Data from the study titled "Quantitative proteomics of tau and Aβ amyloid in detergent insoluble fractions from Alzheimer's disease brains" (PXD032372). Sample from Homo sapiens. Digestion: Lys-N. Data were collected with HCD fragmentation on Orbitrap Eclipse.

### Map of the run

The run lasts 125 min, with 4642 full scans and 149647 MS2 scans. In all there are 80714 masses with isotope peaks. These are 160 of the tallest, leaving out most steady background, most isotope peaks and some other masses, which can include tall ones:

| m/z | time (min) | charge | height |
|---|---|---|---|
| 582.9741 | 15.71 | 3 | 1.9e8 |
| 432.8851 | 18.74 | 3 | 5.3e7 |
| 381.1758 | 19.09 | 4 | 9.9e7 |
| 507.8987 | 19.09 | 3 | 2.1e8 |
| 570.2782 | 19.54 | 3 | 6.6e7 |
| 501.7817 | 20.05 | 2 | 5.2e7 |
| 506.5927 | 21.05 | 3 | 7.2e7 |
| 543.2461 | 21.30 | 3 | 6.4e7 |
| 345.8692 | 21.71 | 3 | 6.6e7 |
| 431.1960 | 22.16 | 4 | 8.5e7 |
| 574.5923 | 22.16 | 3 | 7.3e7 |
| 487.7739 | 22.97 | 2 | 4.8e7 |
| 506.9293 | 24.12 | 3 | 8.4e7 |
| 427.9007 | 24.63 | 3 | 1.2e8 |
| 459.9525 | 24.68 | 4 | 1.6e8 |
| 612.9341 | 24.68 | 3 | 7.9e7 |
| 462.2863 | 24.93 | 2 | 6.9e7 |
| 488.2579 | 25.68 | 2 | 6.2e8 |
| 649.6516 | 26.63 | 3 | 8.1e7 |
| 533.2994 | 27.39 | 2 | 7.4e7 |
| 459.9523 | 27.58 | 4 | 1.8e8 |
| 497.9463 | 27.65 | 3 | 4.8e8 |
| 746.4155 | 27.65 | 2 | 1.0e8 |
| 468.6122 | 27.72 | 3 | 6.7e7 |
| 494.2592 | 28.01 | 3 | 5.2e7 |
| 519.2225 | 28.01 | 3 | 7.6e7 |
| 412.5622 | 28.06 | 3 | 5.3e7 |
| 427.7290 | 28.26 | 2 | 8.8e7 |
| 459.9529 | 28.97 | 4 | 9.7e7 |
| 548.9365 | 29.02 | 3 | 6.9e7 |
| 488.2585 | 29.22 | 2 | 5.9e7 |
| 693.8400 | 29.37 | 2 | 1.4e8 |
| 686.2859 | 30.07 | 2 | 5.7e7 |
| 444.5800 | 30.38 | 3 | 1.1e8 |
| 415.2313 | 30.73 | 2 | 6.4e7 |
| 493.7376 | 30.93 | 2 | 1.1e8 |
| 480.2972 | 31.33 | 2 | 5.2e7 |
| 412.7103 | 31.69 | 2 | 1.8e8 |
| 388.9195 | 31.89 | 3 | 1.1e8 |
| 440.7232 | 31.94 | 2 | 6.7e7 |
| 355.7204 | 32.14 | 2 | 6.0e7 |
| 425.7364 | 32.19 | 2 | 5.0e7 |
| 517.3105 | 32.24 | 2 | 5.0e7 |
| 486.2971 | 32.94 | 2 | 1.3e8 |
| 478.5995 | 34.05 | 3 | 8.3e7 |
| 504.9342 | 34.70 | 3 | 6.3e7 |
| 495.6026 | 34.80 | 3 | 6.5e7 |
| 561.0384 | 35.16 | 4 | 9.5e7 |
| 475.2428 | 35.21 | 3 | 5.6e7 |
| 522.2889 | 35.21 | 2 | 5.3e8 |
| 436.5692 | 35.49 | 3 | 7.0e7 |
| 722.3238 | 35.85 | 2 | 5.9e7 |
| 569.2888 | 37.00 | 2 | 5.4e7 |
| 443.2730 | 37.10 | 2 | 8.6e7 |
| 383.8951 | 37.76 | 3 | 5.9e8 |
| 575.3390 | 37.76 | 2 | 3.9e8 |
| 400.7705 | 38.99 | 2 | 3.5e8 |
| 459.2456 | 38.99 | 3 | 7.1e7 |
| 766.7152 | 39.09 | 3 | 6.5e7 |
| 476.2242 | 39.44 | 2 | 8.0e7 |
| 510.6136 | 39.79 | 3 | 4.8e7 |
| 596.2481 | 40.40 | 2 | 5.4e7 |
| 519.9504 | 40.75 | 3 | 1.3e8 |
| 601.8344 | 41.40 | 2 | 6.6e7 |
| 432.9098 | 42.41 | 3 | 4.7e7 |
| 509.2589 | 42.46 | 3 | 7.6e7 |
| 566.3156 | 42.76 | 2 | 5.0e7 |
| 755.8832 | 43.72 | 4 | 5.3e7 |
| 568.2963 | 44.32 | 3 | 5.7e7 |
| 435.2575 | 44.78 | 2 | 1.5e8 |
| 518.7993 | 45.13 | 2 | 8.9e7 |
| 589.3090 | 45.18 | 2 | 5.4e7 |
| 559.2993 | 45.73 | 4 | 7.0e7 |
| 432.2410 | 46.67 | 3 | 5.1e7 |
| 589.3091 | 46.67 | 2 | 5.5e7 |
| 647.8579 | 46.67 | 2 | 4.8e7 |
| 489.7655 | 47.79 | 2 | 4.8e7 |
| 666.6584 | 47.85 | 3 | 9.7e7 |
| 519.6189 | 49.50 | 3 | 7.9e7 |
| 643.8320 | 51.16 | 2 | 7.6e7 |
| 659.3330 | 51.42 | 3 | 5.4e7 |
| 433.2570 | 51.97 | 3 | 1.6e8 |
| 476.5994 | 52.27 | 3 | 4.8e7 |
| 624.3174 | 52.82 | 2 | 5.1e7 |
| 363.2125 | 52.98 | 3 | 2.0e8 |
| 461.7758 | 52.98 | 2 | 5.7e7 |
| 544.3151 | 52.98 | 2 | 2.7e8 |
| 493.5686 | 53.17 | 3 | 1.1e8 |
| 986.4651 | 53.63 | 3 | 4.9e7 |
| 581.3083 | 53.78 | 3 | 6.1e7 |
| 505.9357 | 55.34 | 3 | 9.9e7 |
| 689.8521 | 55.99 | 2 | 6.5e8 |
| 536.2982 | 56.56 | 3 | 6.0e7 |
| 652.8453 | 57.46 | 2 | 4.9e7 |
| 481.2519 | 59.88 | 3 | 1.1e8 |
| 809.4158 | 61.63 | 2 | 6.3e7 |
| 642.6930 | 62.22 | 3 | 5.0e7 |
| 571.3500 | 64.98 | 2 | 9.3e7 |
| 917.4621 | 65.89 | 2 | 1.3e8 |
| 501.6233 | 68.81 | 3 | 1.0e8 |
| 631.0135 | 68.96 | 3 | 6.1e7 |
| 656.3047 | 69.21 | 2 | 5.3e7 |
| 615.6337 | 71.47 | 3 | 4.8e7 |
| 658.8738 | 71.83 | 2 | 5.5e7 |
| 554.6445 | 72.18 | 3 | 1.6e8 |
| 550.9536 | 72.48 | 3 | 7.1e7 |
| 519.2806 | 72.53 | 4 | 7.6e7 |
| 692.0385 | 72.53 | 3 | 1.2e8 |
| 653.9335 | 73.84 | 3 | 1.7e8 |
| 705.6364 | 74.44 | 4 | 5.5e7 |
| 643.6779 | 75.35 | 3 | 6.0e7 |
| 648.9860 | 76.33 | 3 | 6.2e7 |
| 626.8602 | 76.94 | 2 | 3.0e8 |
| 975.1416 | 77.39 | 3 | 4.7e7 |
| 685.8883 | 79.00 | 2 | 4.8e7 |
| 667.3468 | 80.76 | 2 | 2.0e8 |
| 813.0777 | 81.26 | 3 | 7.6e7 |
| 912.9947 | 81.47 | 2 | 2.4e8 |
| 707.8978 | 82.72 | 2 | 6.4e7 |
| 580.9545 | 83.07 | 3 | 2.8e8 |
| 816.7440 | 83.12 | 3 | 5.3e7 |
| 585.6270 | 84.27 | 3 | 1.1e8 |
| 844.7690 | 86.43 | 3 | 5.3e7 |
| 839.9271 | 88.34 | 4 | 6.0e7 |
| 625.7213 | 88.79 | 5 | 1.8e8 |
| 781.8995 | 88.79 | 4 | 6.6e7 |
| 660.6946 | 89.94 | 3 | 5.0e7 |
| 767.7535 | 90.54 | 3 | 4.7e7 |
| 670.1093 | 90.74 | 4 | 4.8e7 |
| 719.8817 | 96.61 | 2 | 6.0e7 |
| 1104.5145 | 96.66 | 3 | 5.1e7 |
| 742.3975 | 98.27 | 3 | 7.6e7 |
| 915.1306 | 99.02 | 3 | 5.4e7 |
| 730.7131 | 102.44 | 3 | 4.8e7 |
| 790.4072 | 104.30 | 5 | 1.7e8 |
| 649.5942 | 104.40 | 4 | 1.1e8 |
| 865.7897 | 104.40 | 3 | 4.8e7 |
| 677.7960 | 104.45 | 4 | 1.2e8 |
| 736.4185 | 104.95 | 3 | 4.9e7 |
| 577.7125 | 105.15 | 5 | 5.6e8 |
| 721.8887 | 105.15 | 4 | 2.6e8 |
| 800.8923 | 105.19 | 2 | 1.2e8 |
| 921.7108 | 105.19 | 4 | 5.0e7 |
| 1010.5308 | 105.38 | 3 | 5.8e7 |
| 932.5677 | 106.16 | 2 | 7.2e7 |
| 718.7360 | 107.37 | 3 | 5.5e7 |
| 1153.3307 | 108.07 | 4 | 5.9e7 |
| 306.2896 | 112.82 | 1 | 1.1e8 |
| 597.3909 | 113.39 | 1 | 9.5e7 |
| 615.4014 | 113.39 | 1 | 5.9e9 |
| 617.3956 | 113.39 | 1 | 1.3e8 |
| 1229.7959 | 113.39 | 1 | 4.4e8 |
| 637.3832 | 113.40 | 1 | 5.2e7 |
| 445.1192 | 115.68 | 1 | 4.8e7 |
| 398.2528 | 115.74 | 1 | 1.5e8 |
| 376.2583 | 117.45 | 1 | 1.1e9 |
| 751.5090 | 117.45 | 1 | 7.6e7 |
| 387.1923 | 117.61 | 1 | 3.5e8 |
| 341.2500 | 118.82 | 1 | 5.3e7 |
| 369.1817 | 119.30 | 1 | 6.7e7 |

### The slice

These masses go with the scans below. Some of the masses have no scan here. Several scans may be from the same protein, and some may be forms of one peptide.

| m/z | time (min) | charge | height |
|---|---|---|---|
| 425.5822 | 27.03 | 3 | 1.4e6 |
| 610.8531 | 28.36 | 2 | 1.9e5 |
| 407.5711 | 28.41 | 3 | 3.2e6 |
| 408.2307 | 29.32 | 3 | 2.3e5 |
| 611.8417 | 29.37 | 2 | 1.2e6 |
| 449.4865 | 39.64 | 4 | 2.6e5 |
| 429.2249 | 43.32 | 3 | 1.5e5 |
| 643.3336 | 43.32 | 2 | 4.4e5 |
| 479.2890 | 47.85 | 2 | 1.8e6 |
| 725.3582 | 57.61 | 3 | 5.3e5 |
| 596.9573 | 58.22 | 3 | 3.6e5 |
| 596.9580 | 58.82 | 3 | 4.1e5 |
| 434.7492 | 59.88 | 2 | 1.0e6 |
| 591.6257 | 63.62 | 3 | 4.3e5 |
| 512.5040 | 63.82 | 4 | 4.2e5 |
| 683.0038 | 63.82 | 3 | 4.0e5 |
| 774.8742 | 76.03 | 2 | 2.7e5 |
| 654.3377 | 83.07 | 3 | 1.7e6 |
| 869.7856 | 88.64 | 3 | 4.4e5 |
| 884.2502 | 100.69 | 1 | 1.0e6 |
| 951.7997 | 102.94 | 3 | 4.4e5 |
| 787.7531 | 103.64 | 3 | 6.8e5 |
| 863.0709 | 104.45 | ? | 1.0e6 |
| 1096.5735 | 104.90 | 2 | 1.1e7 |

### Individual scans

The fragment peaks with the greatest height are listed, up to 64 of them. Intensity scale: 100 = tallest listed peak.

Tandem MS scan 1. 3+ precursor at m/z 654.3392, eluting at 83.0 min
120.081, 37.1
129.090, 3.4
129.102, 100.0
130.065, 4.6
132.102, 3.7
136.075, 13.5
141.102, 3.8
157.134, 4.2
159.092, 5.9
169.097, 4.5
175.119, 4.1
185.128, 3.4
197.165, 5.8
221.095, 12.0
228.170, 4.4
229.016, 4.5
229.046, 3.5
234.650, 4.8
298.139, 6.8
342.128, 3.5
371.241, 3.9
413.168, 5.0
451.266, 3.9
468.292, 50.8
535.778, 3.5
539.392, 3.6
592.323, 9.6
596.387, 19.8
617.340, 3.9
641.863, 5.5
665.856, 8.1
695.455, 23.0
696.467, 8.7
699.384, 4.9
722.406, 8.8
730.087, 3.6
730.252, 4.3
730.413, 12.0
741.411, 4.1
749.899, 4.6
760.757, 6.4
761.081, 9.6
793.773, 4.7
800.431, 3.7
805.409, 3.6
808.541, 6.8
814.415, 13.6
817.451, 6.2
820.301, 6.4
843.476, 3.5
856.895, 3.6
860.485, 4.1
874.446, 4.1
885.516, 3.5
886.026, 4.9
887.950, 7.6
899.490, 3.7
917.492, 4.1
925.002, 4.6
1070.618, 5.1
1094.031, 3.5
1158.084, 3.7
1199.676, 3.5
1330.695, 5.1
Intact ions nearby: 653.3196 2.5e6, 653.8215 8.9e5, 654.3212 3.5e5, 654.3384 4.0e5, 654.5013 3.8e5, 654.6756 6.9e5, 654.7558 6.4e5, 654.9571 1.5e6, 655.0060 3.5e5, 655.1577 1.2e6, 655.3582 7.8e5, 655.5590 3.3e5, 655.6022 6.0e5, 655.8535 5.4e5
Marked peaks:
imm. W 159.092
y2 221.095
b11-H2O^2+ 592.323
b12^2+ 665.856
b14^2+ 749.899
b15-H2O^2+ 805.409
b15^2+ 814.415
b8 874.446
b12 1330.695
Best match: KTAWDGSKLITEPAEIMA [strong, 90%]
Probable second peptide in the scan: KIAILHENFTTVKPEDAYEDFIVKPPVR/5 at m/z 654.76, with y1 175.119, y3 371.241, y4 468.292, b5 539.392, y5 596.387, y6 695.455, y7 808.541, y10 1199.676

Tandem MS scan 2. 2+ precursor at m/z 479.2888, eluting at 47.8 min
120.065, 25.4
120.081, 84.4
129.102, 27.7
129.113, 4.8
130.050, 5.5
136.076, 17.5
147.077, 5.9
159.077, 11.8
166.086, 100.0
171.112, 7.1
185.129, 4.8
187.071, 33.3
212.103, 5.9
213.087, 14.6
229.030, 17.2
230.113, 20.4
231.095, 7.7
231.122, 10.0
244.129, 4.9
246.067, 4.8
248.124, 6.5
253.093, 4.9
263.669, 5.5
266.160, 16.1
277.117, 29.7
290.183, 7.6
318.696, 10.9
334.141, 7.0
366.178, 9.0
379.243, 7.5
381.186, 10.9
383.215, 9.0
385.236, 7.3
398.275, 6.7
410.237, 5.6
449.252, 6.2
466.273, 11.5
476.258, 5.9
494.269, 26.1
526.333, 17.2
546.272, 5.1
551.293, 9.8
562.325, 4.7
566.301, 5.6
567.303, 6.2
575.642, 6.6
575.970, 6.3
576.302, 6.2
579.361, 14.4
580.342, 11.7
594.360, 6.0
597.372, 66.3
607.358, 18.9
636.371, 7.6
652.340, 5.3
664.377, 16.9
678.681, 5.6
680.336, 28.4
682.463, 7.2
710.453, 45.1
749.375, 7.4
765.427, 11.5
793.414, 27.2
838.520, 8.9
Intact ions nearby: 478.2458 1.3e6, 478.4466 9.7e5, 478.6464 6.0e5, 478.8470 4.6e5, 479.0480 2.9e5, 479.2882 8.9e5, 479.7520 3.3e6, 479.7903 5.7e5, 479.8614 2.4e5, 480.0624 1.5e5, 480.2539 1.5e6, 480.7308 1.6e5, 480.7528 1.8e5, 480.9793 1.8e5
Marked peaks:
y1 120.065
y2-H2O 230.113
y2-NH3 231.095
y2 248.124
b5^2+ 263.669
b6-H2O^2+ 290.183
b4 398.275
b5 526.333
b6-H2O 579.361
b6-NH3 580.342
b6 597.372
a7 682.463
b7 710.453
b8 838.520
Best match: KGLVQALQT [very strong, 99%]
Probable second peptide in the scan: KHDIIGEF/2 at m/z 479.75, with y1 166.086, b2 266.160, b3 381.186, b4 494.269, b5 607.358, b6 664.377, b7 793.414

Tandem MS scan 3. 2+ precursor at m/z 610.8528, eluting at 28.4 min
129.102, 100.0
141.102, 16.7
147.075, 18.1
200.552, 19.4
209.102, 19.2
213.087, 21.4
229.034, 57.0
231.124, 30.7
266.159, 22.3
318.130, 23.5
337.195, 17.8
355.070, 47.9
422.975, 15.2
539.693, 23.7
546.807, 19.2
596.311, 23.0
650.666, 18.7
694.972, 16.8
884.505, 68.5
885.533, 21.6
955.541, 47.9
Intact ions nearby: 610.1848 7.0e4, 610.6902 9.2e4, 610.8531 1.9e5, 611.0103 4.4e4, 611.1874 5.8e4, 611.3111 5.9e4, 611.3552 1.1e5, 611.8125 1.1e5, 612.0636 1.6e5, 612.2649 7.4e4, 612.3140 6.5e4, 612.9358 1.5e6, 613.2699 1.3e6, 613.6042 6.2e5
Marked peaks:
y1-H2O 129.102
b2 266.159
b3 337.195
y10^2+ 546.807
y8 884.505
y9 955.541
Best match: KHAPVLELEGK [strong, 90%]

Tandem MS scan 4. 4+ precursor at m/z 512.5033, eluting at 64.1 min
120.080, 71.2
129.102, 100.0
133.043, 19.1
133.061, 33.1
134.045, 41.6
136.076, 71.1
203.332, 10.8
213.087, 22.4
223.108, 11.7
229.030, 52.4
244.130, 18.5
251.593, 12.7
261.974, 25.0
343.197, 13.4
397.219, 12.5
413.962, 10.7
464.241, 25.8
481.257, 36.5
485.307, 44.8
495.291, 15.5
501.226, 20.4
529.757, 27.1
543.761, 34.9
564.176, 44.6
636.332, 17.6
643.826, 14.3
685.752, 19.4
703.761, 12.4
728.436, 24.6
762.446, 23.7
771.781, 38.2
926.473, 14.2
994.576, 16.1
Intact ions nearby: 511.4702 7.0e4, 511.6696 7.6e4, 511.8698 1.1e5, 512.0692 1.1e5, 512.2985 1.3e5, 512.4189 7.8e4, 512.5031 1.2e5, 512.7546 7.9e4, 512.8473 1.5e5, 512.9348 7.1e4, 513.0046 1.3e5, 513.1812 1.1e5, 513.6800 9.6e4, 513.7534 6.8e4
Marked peaks:
imm. F 120.080
imm. C(cam) 133.043
y1 133.061
imm. Y 136.076
b3-NH3 397.219
y8^2+ 481.257
b8^2+ 543.761
y5 636.332
b7 926.473
Best match: KERYSYVC[Carbamidomethyl]PDLVKEFN [strong, 90%]

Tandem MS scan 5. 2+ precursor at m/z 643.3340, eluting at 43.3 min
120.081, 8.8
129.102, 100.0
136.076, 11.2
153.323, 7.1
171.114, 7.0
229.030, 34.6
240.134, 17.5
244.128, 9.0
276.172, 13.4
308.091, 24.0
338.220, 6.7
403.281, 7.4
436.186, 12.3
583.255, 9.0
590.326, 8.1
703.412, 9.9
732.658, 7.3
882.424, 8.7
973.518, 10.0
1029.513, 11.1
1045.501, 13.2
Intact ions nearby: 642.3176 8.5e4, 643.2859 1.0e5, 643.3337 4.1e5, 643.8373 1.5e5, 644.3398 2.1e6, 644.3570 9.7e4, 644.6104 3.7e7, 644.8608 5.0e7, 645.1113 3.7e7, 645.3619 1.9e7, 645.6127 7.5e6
Marked peaks:
imm. F 120.081
imm. Y 136.076
b2-NH3 240.134
y2 308.091
b3-H2O 338.220
y3 436.186
y4 583.255
b5 590.326
b6 703.412
y8 1029.513
Best match: KQVAYIFKC[Carbamidomethyl]E [very strong, 99%]

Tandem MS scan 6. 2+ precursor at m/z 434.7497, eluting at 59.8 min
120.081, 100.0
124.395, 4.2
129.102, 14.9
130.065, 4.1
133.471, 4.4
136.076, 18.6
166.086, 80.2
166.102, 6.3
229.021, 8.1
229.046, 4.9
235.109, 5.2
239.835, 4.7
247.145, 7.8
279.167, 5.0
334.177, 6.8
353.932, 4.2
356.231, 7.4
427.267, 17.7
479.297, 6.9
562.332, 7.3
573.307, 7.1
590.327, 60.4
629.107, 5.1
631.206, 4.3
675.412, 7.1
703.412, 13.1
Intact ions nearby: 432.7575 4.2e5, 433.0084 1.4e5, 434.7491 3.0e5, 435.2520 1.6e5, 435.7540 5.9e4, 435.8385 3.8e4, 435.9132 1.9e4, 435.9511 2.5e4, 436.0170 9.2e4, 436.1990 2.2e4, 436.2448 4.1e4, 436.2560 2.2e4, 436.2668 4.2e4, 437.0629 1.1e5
Against scan 5, the neutral mass is about 417.17 Da lighter. Recurring here: that scan's b5 and b6. Moved by the same mass: that scan's y4 to 166.086 (y1 here).
Marked peaks:
imm. F 120.081
imm. Y 136.076
y1 166.086
internal-AY 235.109
y2 279.167
internal-VAY 334.177
b3 356.231
b4 427.267
a5 562.332
b5-NH3 573.307
b5 590.327
b6 703.412
Best match: KQVAYIF [strong, 85%]; else KQIGYLF [very weak, 5%]

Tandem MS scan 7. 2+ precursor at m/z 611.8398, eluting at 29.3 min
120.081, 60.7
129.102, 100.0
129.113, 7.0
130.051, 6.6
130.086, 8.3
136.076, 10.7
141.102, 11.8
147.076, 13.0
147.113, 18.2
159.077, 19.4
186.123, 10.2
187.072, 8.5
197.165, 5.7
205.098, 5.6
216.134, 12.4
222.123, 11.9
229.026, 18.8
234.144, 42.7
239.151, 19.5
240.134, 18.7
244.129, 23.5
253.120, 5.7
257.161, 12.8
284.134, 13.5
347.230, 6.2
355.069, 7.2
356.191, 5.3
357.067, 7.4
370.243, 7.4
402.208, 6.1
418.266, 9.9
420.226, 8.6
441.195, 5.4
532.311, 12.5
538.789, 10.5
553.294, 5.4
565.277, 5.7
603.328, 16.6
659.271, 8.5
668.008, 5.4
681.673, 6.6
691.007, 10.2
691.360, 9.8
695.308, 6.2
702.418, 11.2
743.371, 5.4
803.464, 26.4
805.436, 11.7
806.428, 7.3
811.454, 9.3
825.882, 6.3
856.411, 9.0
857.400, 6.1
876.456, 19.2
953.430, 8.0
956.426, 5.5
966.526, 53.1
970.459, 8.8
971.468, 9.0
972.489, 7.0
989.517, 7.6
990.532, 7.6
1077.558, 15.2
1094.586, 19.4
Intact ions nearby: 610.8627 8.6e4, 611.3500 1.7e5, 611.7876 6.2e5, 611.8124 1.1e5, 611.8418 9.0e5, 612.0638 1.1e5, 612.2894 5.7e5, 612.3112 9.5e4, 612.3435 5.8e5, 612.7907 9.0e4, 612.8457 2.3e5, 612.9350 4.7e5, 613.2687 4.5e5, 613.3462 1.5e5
Marked peaks:
y1-H2O 129.102
y1-NH3 130.086
imm. Y 136.076
y1 147.113
internal-TG 159.077
y2-H2O 216.134
y2 234.144
b2-H2O 239.151
b2-NH3 240.134
b2 257.161
y3 347.230
internal-GINA 356.191
b3-H2O 402.208
y4 418.266
b3 420.226
y5 532.311
b10^2+ 538.789
p-NH3^2+ 603.328
y7 702.418
y8 803.464
b8 876.456
y9 966.526
y10-NH3 1077.558
y10 1094.586
Best match: KQYTGINAISK [very strong, 99%]

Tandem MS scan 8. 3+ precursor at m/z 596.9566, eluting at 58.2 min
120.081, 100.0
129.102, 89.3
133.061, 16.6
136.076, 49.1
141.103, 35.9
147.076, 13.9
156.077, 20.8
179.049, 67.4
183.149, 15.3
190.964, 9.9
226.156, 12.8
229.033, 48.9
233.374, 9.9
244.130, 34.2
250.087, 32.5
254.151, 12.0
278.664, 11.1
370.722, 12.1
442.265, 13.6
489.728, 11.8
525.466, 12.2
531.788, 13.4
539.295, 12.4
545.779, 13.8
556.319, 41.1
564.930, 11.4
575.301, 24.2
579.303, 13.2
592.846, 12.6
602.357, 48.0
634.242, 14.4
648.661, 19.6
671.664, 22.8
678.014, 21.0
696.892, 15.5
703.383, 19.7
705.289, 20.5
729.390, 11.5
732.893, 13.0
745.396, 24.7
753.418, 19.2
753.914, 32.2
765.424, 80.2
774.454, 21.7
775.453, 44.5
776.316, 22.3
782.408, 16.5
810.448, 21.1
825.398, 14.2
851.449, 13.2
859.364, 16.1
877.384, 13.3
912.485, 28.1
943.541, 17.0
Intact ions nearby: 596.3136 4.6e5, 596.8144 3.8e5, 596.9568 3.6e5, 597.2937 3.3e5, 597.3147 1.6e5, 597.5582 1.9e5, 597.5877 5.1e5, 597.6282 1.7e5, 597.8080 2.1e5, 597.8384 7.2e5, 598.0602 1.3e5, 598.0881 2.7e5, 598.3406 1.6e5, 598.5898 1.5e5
Marked peaks:
imm. F 120.081
imm. Y 136.076
y5 602.357
b5 634.242
b6 705.289
y6 765.424
b7 776.316
b8-H2O 859.364
b8 877.384
y7 912.485
Best match: KEM[Oxidation]NDAATFYTNRVL [strong, 90%]

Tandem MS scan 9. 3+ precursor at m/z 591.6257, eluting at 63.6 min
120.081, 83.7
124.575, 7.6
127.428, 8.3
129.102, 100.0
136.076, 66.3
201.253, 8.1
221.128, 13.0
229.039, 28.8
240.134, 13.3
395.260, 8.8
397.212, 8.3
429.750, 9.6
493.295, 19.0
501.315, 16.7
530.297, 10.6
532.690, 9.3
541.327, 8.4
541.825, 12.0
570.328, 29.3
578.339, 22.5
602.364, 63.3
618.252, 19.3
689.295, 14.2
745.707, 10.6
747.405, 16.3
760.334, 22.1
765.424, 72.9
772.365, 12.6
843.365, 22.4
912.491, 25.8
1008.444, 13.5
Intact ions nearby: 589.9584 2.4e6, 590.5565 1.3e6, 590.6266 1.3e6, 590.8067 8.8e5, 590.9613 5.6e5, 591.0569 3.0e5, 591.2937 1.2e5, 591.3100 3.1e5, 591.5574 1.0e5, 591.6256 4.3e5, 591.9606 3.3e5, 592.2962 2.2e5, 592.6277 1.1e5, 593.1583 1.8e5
Against scan 8, the neutral mass is about 15.99 Da lighter. The peaks in common include that scan's y5, y6 and y7. Moved by the same mass: that scan's b5 to 618.252, b6 to 689.295, b7 to 760.334.
Marked peaks:
imm. F 120.081
imm. Y 136.076
b2-H2O 240.134
y4 501.315
y5 602.364
b5 618.252
b6 689.295
y6-H2O 747.405
b7 760.334
y6 765.424
b8-H2O 843.365
y7 912.491
b9 1008.444
Best match: KEMNDAATFYTNRVL [very strong, 99%]

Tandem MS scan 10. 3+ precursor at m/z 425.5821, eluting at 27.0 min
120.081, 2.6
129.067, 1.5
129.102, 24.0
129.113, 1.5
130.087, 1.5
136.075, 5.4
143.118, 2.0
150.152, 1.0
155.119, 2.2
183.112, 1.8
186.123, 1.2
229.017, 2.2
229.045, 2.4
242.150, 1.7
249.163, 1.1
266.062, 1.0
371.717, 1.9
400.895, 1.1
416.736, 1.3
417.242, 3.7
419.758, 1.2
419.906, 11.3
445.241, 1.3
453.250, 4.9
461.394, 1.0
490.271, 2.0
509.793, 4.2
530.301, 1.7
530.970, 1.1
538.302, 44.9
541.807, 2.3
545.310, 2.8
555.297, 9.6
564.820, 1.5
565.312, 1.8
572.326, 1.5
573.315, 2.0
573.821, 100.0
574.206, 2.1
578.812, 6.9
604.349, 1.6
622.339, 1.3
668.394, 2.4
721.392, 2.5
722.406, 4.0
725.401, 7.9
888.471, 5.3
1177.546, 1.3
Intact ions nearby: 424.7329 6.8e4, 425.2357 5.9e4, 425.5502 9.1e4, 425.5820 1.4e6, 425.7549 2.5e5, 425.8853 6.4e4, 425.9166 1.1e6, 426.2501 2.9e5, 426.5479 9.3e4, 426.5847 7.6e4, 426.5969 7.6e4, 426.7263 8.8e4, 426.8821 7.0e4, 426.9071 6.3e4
Marked peaks:
b3-H2O^2+ 120.081
internal-AG 129.067
imm. R 129.113
imm. Y 136.075
b2-NH3 183.112
internal-AGL 242.150
y7^2+ 371.717
p-NH3^3+ 419.906
y8^2+ 453.250
y9^2+ 509.793
y10^2+ 538.302
y5-NH3 555.297
y11-H2O^2+ 564.820
y11-NH3^2+ 565.312
y5 572.326
y11^2+ 573.821
y7-NH3 725.401
y8-NH3 888.471
Best match: KAGLYGLPRRSG [very strong, 99%]

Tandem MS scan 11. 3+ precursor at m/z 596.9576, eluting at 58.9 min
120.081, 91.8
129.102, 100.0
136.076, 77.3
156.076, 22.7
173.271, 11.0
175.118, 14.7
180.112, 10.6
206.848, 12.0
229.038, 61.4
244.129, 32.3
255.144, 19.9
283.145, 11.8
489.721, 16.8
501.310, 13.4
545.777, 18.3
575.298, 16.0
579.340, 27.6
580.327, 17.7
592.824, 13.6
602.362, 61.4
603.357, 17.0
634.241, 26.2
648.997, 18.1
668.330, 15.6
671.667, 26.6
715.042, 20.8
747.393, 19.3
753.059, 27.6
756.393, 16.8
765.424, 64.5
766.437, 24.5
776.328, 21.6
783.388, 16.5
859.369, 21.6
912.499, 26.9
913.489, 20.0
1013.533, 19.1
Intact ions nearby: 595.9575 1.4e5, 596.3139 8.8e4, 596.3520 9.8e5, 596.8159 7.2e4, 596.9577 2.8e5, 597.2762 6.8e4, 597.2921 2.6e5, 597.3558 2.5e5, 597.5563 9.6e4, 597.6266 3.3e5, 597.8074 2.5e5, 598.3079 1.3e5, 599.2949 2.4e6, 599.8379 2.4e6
Same precursor as scan 8. Shared peaks include that scan's b5, b7, y5, y6 and y7.
Marked peaks:
imm. F 120.081
imm. Y 136.076
internal-AAT 244.129
y4 501.310
y5 602.362
b5 634.241
y6 765.424
b7 776.328
b8-H2O 859.369
y7 912.499
y8 1013.533
Best match: KEM[Oxidation]NDAATFYTNRVL [strong, 90%]

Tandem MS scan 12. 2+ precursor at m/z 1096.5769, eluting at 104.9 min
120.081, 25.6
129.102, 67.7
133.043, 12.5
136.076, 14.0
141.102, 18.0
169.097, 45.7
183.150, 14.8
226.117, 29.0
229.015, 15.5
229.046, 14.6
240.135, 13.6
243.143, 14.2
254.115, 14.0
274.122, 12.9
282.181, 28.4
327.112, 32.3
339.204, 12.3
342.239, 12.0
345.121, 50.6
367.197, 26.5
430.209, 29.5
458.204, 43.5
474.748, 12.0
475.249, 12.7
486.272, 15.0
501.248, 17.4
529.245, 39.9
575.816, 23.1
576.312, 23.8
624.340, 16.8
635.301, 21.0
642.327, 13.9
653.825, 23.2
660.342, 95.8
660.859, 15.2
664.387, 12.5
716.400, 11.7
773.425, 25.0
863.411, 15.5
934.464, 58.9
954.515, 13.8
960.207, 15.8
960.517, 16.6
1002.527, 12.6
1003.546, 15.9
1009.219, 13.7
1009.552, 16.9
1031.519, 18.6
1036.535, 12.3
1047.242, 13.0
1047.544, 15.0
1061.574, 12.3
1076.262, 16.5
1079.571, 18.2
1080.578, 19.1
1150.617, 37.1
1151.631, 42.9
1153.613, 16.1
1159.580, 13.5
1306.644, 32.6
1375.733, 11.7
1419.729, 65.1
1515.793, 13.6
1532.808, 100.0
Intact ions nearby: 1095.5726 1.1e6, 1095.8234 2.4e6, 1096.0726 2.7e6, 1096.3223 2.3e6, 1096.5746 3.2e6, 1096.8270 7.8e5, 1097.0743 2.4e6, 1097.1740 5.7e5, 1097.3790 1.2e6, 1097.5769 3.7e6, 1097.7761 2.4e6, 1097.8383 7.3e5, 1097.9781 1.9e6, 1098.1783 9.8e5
Marked peaks:
imm. F 120.081
imm. C(cam) 133.043
imm. Y 136.076
b3-NH3 282.181
internal-PSC[Carbamidomethyl]-H2O 327.112
internal-PSC[Carbamidomethyl] 345.121
internal-PQFI 486.272
internal-PSC[Carbamidomethyl]IA 529.245
y6-H2O 642.327
b12^2+ 653.825
y6 660.342
y7 773.425
b9 934.464
b10 1031.519
b11 1159.580
b12 1306.644
b13 1419.729
b14-NH3 1515.793
b14 1532.808
Best match: KLGYAGNTEPQFIIPSC[Carbamidomethyl]IAI [strong, 90%]

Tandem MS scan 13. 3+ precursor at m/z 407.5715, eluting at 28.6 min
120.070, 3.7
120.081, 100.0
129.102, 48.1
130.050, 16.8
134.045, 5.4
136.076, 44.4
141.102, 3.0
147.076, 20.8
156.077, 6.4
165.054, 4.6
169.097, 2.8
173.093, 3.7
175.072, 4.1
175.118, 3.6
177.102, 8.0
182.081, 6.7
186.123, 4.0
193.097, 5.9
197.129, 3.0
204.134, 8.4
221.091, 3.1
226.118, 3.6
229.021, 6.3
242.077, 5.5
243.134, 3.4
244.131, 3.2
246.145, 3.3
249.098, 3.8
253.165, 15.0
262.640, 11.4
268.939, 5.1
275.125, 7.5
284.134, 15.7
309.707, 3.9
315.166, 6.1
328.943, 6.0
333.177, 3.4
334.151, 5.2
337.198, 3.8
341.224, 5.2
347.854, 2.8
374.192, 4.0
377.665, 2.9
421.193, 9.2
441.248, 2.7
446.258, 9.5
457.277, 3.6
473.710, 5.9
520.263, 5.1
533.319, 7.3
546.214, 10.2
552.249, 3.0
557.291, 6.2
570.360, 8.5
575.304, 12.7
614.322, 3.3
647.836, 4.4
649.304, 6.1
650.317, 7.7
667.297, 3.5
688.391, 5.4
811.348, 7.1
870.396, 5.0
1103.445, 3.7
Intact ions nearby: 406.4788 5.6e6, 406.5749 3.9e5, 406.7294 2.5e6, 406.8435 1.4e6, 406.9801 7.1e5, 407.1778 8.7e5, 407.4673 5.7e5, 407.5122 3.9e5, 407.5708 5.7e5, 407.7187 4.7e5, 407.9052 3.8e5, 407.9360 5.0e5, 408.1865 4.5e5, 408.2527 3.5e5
Marked peaks:
y1-H2O 129.102
y2-H2O 186.123
y2 204.134
y3-H2O 315.166
y3 333.177
b3 337.198
y4 446.258
b5 533.319
y5-H2O 557.291
y5 575.304
y6 688.391
Best match: KHAPVLELEGK [strong, 90%]

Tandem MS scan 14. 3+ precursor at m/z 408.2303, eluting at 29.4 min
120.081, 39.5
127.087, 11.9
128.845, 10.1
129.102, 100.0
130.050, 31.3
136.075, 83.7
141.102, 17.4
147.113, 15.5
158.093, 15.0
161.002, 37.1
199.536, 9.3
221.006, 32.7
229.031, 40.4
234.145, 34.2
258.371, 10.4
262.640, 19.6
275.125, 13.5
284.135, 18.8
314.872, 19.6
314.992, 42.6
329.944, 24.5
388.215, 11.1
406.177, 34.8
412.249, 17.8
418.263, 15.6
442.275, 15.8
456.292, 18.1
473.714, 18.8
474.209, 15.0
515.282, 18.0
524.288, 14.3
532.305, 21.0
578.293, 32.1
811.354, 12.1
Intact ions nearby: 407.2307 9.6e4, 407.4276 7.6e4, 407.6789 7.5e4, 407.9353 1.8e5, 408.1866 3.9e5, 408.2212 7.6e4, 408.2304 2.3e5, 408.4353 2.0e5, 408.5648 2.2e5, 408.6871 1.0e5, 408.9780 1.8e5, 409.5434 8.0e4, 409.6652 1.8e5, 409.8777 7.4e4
Same neutral mass as scan 7, at another charge and at about the same time. Recurring here: that scan's y1, y2, y4 and y5.
Marked peaks:
b2-H2O^2+ 120.081
y1-H2O 129.102
imm. Y 136.075
y1 147.113
y2 234.145
y4 418.263
y5-NH3 515.282
y5 532.305
b5 578.293
Best match: KQYTGINAISK [very strong, 99%]

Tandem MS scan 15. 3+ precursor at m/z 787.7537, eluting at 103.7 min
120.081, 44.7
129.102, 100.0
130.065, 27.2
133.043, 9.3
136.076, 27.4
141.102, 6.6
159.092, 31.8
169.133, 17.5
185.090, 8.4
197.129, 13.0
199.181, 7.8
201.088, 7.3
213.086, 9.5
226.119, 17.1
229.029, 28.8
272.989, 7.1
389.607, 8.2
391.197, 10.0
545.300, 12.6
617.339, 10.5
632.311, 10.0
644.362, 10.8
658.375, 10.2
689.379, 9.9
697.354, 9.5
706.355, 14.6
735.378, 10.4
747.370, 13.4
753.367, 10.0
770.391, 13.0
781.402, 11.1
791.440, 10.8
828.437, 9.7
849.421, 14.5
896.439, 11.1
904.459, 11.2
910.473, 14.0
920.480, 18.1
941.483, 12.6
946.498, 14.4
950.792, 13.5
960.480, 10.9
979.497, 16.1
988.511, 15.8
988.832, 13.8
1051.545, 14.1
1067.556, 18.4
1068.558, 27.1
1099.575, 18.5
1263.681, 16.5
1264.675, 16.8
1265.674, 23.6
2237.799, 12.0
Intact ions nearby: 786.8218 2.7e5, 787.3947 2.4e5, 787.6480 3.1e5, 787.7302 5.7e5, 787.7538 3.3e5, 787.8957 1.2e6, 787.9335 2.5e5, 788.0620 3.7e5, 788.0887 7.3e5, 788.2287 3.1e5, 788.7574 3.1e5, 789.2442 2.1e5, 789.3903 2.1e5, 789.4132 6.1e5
Marked peaks:
imm. F 120.081
b2-H2O 226.119
b5 545.300
y5 644.362
b6 658.375
y6 791.440
y7 920.480
y8 1067.556
y10 1263.681
y10 isotope 1264.675
y10 2nd isotope 1265.674
Best match: KDTVTISGPQAPVFEFVEQLR [strong, 90%]

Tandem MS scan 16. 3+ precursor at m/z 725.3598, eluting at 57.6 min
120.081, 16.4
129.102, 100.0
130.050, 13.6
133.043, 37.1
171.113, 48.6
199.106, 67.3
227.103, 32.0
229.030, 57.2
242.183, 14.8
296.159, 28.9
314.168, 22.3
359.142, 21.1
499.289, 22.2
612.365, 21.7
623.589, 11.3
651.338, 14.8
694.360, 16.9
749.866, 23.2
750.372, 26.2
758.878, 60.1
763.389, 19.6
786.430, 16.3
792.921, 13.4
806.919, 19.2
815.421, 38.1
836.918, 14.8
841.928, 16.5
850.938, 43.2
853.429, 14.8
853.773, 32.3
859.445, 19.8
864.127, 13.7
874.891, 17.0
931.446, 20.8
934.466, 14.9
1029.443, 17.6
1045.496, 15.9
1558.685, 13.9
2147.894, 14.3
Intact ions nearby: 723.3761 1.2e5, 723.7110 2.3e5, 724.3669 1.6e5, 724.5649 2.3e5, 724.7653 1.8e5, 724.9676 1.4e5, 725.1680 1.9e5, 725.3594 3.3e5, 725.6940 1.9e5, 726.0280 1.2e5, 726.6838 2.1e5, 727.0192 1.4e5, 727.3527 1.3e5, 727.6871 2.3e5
Marked peaks:
imm. C(cam) 133.043
y2-H2O 199.106
b2 242.183
y3-H2O 296.159
y3 314.168
b4 499.289
b5 612.365
b13^2+ 694.360
b14-H2O^2+ 749.866
b14-NH3^2+ 750.372
b14^2+ 758.878
b7 786.430
b15-NH3^2+ 806.919
b15^2+ 815.421
b16-H2O^2+ 841.928
b16^2+ 850.938
Best match: KLQELSSKADEASELAC[Carbamidomethyl]PTP [strong, 90%]

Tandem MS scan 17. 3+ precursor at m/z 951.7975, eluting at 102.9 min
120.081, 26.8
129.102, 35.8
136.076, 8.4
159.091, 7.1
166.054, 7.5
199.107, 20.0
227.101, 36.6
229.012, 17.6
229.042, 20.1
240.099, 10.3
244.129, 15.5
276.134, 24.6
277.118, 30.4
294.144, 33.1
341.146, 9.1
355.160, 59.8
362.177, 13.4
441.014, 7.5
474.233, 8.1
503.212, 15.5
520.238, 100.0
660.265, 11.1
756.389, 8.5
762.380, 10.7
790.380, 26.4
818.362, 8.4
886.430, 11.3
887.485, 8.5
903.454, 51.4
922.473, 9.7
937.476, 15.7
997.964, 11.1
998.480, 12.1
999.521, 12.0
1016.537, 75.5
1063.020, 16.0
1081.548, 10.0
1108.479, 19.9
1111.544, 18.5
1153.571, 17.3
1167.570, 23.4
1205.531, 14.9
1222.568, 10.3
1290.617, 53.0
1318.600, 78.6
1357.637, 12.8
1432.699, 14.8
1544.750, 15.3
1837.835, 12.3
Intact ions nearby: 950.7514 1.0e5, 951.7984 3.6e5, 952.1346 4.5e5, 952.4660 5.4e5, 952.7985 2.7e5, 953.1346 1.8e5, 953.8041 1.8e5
Marked peaks:
imm. F 120.081
imm. Y 136.076
b2-NH3 199.107
internal-PE 227.101
y2-H2O 276.134
y2-NH3 277.118
y2 294.144
internal-PQD 341.146
internal-PEQ 355.160
y4-NH3 503.212
y4 520.238
b6-NH3 660.265
a7 762.380
b7 790.380
b8-NH3 886.430
b8 903.454
b9-NH3 999.521
b9 1016.537
b20^2+ 1167.570
y15 1837.835
Best match: KSSEMNILIPQDGDYREFPIPEQF [weak, 60%]

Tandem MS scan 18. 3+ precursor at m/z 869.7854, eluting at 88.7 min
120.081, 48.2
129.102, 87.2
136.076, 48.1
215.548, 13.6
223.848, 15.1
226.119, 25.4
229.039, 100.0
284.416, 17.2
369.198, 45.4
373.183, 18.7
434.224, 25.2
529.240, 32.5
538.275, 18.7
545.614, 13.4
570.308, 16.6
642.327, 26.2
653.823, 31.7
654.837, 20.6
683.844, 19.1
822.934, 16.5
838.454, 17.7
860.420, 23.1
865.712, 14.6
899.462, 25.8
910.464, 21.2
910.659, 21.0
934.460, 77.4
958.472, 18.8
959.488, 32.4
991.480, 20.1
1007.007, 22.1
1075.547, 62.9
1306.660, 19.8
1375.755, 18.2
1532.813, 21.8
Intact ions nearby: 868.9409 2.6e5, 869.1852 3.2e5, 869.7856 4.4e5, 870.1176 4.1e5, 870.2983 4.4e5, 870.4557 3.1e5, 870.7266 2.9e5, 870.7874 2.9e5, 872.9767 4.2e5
Relative to scan 12, this peptide measures about 415.20 Da heavier. Shared peaks include that scan's b9, b12^2+ and b14. Shifted by that mass: scan 12's y6 to 1075.547 (y10 here).
Marked peaks:
imm. F 120.081
imm. Y 136.076
y4 434.224
internal-PSC[Carbamidomethyl]IA 529.240
y10^2+ 538.275
internal-PSC[Carbamidomethyl]IAI 642.327
b12^2+ 653.823
b9 934.460
y10 1075.547
b14 1532.813
Best match: KLGYAGNTEPQFIIPSC[Carbamidomethyl]IAIKESA [weak, 60%]

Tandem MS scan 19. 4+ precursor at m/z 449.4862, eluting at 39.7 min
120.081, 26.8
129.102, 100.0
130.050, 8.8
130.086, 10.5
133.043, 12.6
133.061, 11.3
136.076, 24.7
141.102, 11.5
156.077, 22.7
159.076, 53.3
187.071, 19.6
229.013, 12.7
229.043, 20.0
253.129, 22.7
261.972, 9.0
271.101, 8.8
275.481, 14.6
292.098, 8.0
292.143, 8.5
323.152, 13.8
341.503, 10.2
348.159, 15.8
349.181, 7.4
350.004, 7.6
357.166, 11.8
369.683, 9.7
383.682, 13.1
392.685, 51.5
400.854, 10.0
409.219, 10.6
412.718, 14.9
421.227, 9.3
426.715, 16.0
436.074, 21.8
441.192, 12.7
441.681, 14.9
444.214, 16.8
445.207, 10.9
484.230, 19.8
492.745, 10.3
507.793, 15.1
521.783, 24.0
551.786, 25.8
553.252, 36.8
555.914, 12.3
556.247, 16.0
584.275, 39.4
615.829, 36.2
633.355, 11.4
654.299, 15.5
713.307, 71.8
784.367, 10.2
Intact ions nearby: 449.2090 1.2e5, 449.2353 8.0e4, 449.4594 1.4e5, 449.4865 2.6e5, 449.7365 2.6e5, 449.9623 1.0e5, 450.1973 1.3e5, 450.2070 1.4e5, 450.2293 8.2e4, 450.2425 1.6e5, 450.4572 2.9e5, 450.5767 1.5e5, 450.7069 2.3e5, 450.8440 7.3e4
Marked peaks:
y1 156.077
y2 253.129
b10^2+ 521.783
y4 553.252
y5 654.299
Best match: KLSGVERANSVTWNPH [strong, 90%]

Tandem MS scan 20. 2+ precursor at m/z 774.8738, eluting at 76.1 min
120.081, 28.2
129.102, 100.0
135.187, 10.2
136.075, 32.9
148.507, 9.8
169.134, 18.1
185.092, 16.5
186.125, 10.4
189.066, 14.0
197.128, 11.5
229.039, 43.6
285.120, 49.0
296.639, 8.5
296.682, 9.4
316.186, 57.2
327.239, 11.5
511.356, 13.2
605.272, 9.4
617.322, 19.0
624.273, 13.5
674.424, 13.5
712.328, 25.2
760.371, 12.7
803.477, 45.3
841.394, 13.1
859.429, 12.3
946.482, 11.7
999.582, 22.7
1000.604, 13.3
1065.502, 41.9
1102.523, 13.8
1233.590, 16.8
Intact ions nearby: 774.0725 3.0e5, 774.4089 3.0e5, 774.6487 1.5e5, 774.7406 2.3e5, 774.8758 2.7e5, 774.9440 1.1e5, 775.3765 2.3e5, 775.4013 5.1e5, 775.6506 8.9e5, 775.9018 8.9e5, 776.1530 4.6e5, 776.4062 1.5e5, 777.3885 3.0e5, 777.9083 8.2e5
Marked peaks:
y3 316.186
b7 760.371
b8 859.429
b10 1102.523
Best match: KAC[Carbamidomethyl]LDTAVENMPSL [strong, 90%]

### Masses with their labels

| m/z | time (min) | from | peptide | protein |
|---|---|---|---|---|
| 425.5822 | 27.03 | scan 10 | KAGLYGLPRRSG | FASN |
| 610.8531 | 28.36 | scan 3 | KHAPVLELEGK | CAP2 |
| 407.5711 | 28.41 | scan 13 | KHAPVLELEGK | CAP2 |
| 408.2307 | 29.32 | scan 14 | KQYTGINAISK | ACTR3 |
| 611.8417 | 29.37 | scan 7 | KQYTGINAISK | ACTR3 |
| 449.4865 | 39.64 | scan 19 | KLSGVERANSVTWNPH | GAD2 |
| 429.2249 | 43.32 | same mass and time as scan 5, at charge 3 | KQVAYIFKC[Carbamidomethyl]E | CAP2 |
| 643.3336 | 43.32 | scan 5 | KQVAYIFKC[Carbamidomethyl]E | CAP2 |
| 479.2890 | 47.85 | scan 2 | KGLVQALQT | FASN |
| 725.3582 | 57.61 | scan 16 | KLQELSSKADEASELAC[Carbamidomethyl]PTP | FASN |
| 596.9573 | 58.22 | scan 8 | KEM[Oxidation]NDAATFYTNRVL | CAP2 |
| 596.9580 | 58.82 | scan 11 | KEM[Oxidation]NDAATFYTNRVL | CAP2 |
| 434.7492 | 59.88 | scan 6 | KQVAYIF | CAP2 |
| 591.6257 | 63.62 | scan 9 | KEMNDAATFYTNRVL | CAP2 |
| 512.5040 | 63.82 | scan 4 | KERYSYVC[Carbamidomethyl]PDLVKEFN | ACTR3 |
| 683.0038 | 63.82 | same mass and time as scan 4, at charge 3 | KERYSYVC[Carbamidomethyl]PDLVKEFN | ACTR3 |
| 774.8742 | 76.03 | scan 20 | KAC[Carbamidomethyl]LDTAVENMPSL | FASN |
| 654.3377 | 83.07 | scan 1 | KTAWDGSKLITEPAEIMA | CAP2 |
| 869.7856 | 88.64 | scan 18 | KLGYAGNTEPQFIIPSC[Carbamidomethyl]IAIKESA (uncertain) | ACTR3, if the peptide is right |
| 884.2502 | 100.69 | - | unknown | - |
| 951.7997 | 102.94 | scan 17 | KSSEMNILIPQDGDYREFPIPEQF (uncertain) | CAP2, if the peptide is right |
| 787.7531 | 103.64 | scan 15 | KDTVTISGPQAPVFEFVEQLR | FASN |
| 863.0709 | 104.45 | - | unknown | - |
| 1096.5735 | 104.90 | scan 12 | KLGYAGNTEPQFIIPSC[Carbamidomethyl]IAI | ACTR3 (or a close relative) |

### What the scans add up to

- Scans 1, 3, 5, 6, 8, 9, 11 and 13: 5 peptides of Adenylyl cyclase-associated protein 2 (CAP2, P40123). These scans cover residues 157-171, 320-330, 351-360 and 460-477 of its 477 residues. Scan 17 may belong here too.
- Scans 2, 10, 15, 16 and 20: 5 peptides of Fatty acid synthase (FASN, P49327). These scans cover residues 41-52, 646-666, 1142-1150, 1225-1238 and 2186-2205 of its 2511 residues.
- Scans 4, 7, 12 and 14: 3 peptides of Actin-related protein 3 (ACTR3, P61158). These scans cover residues 18-37, 228-243 and 254-264 of its 418 residues. 1 of the peptides could also come from a close relative. Scan 18 may belong here too.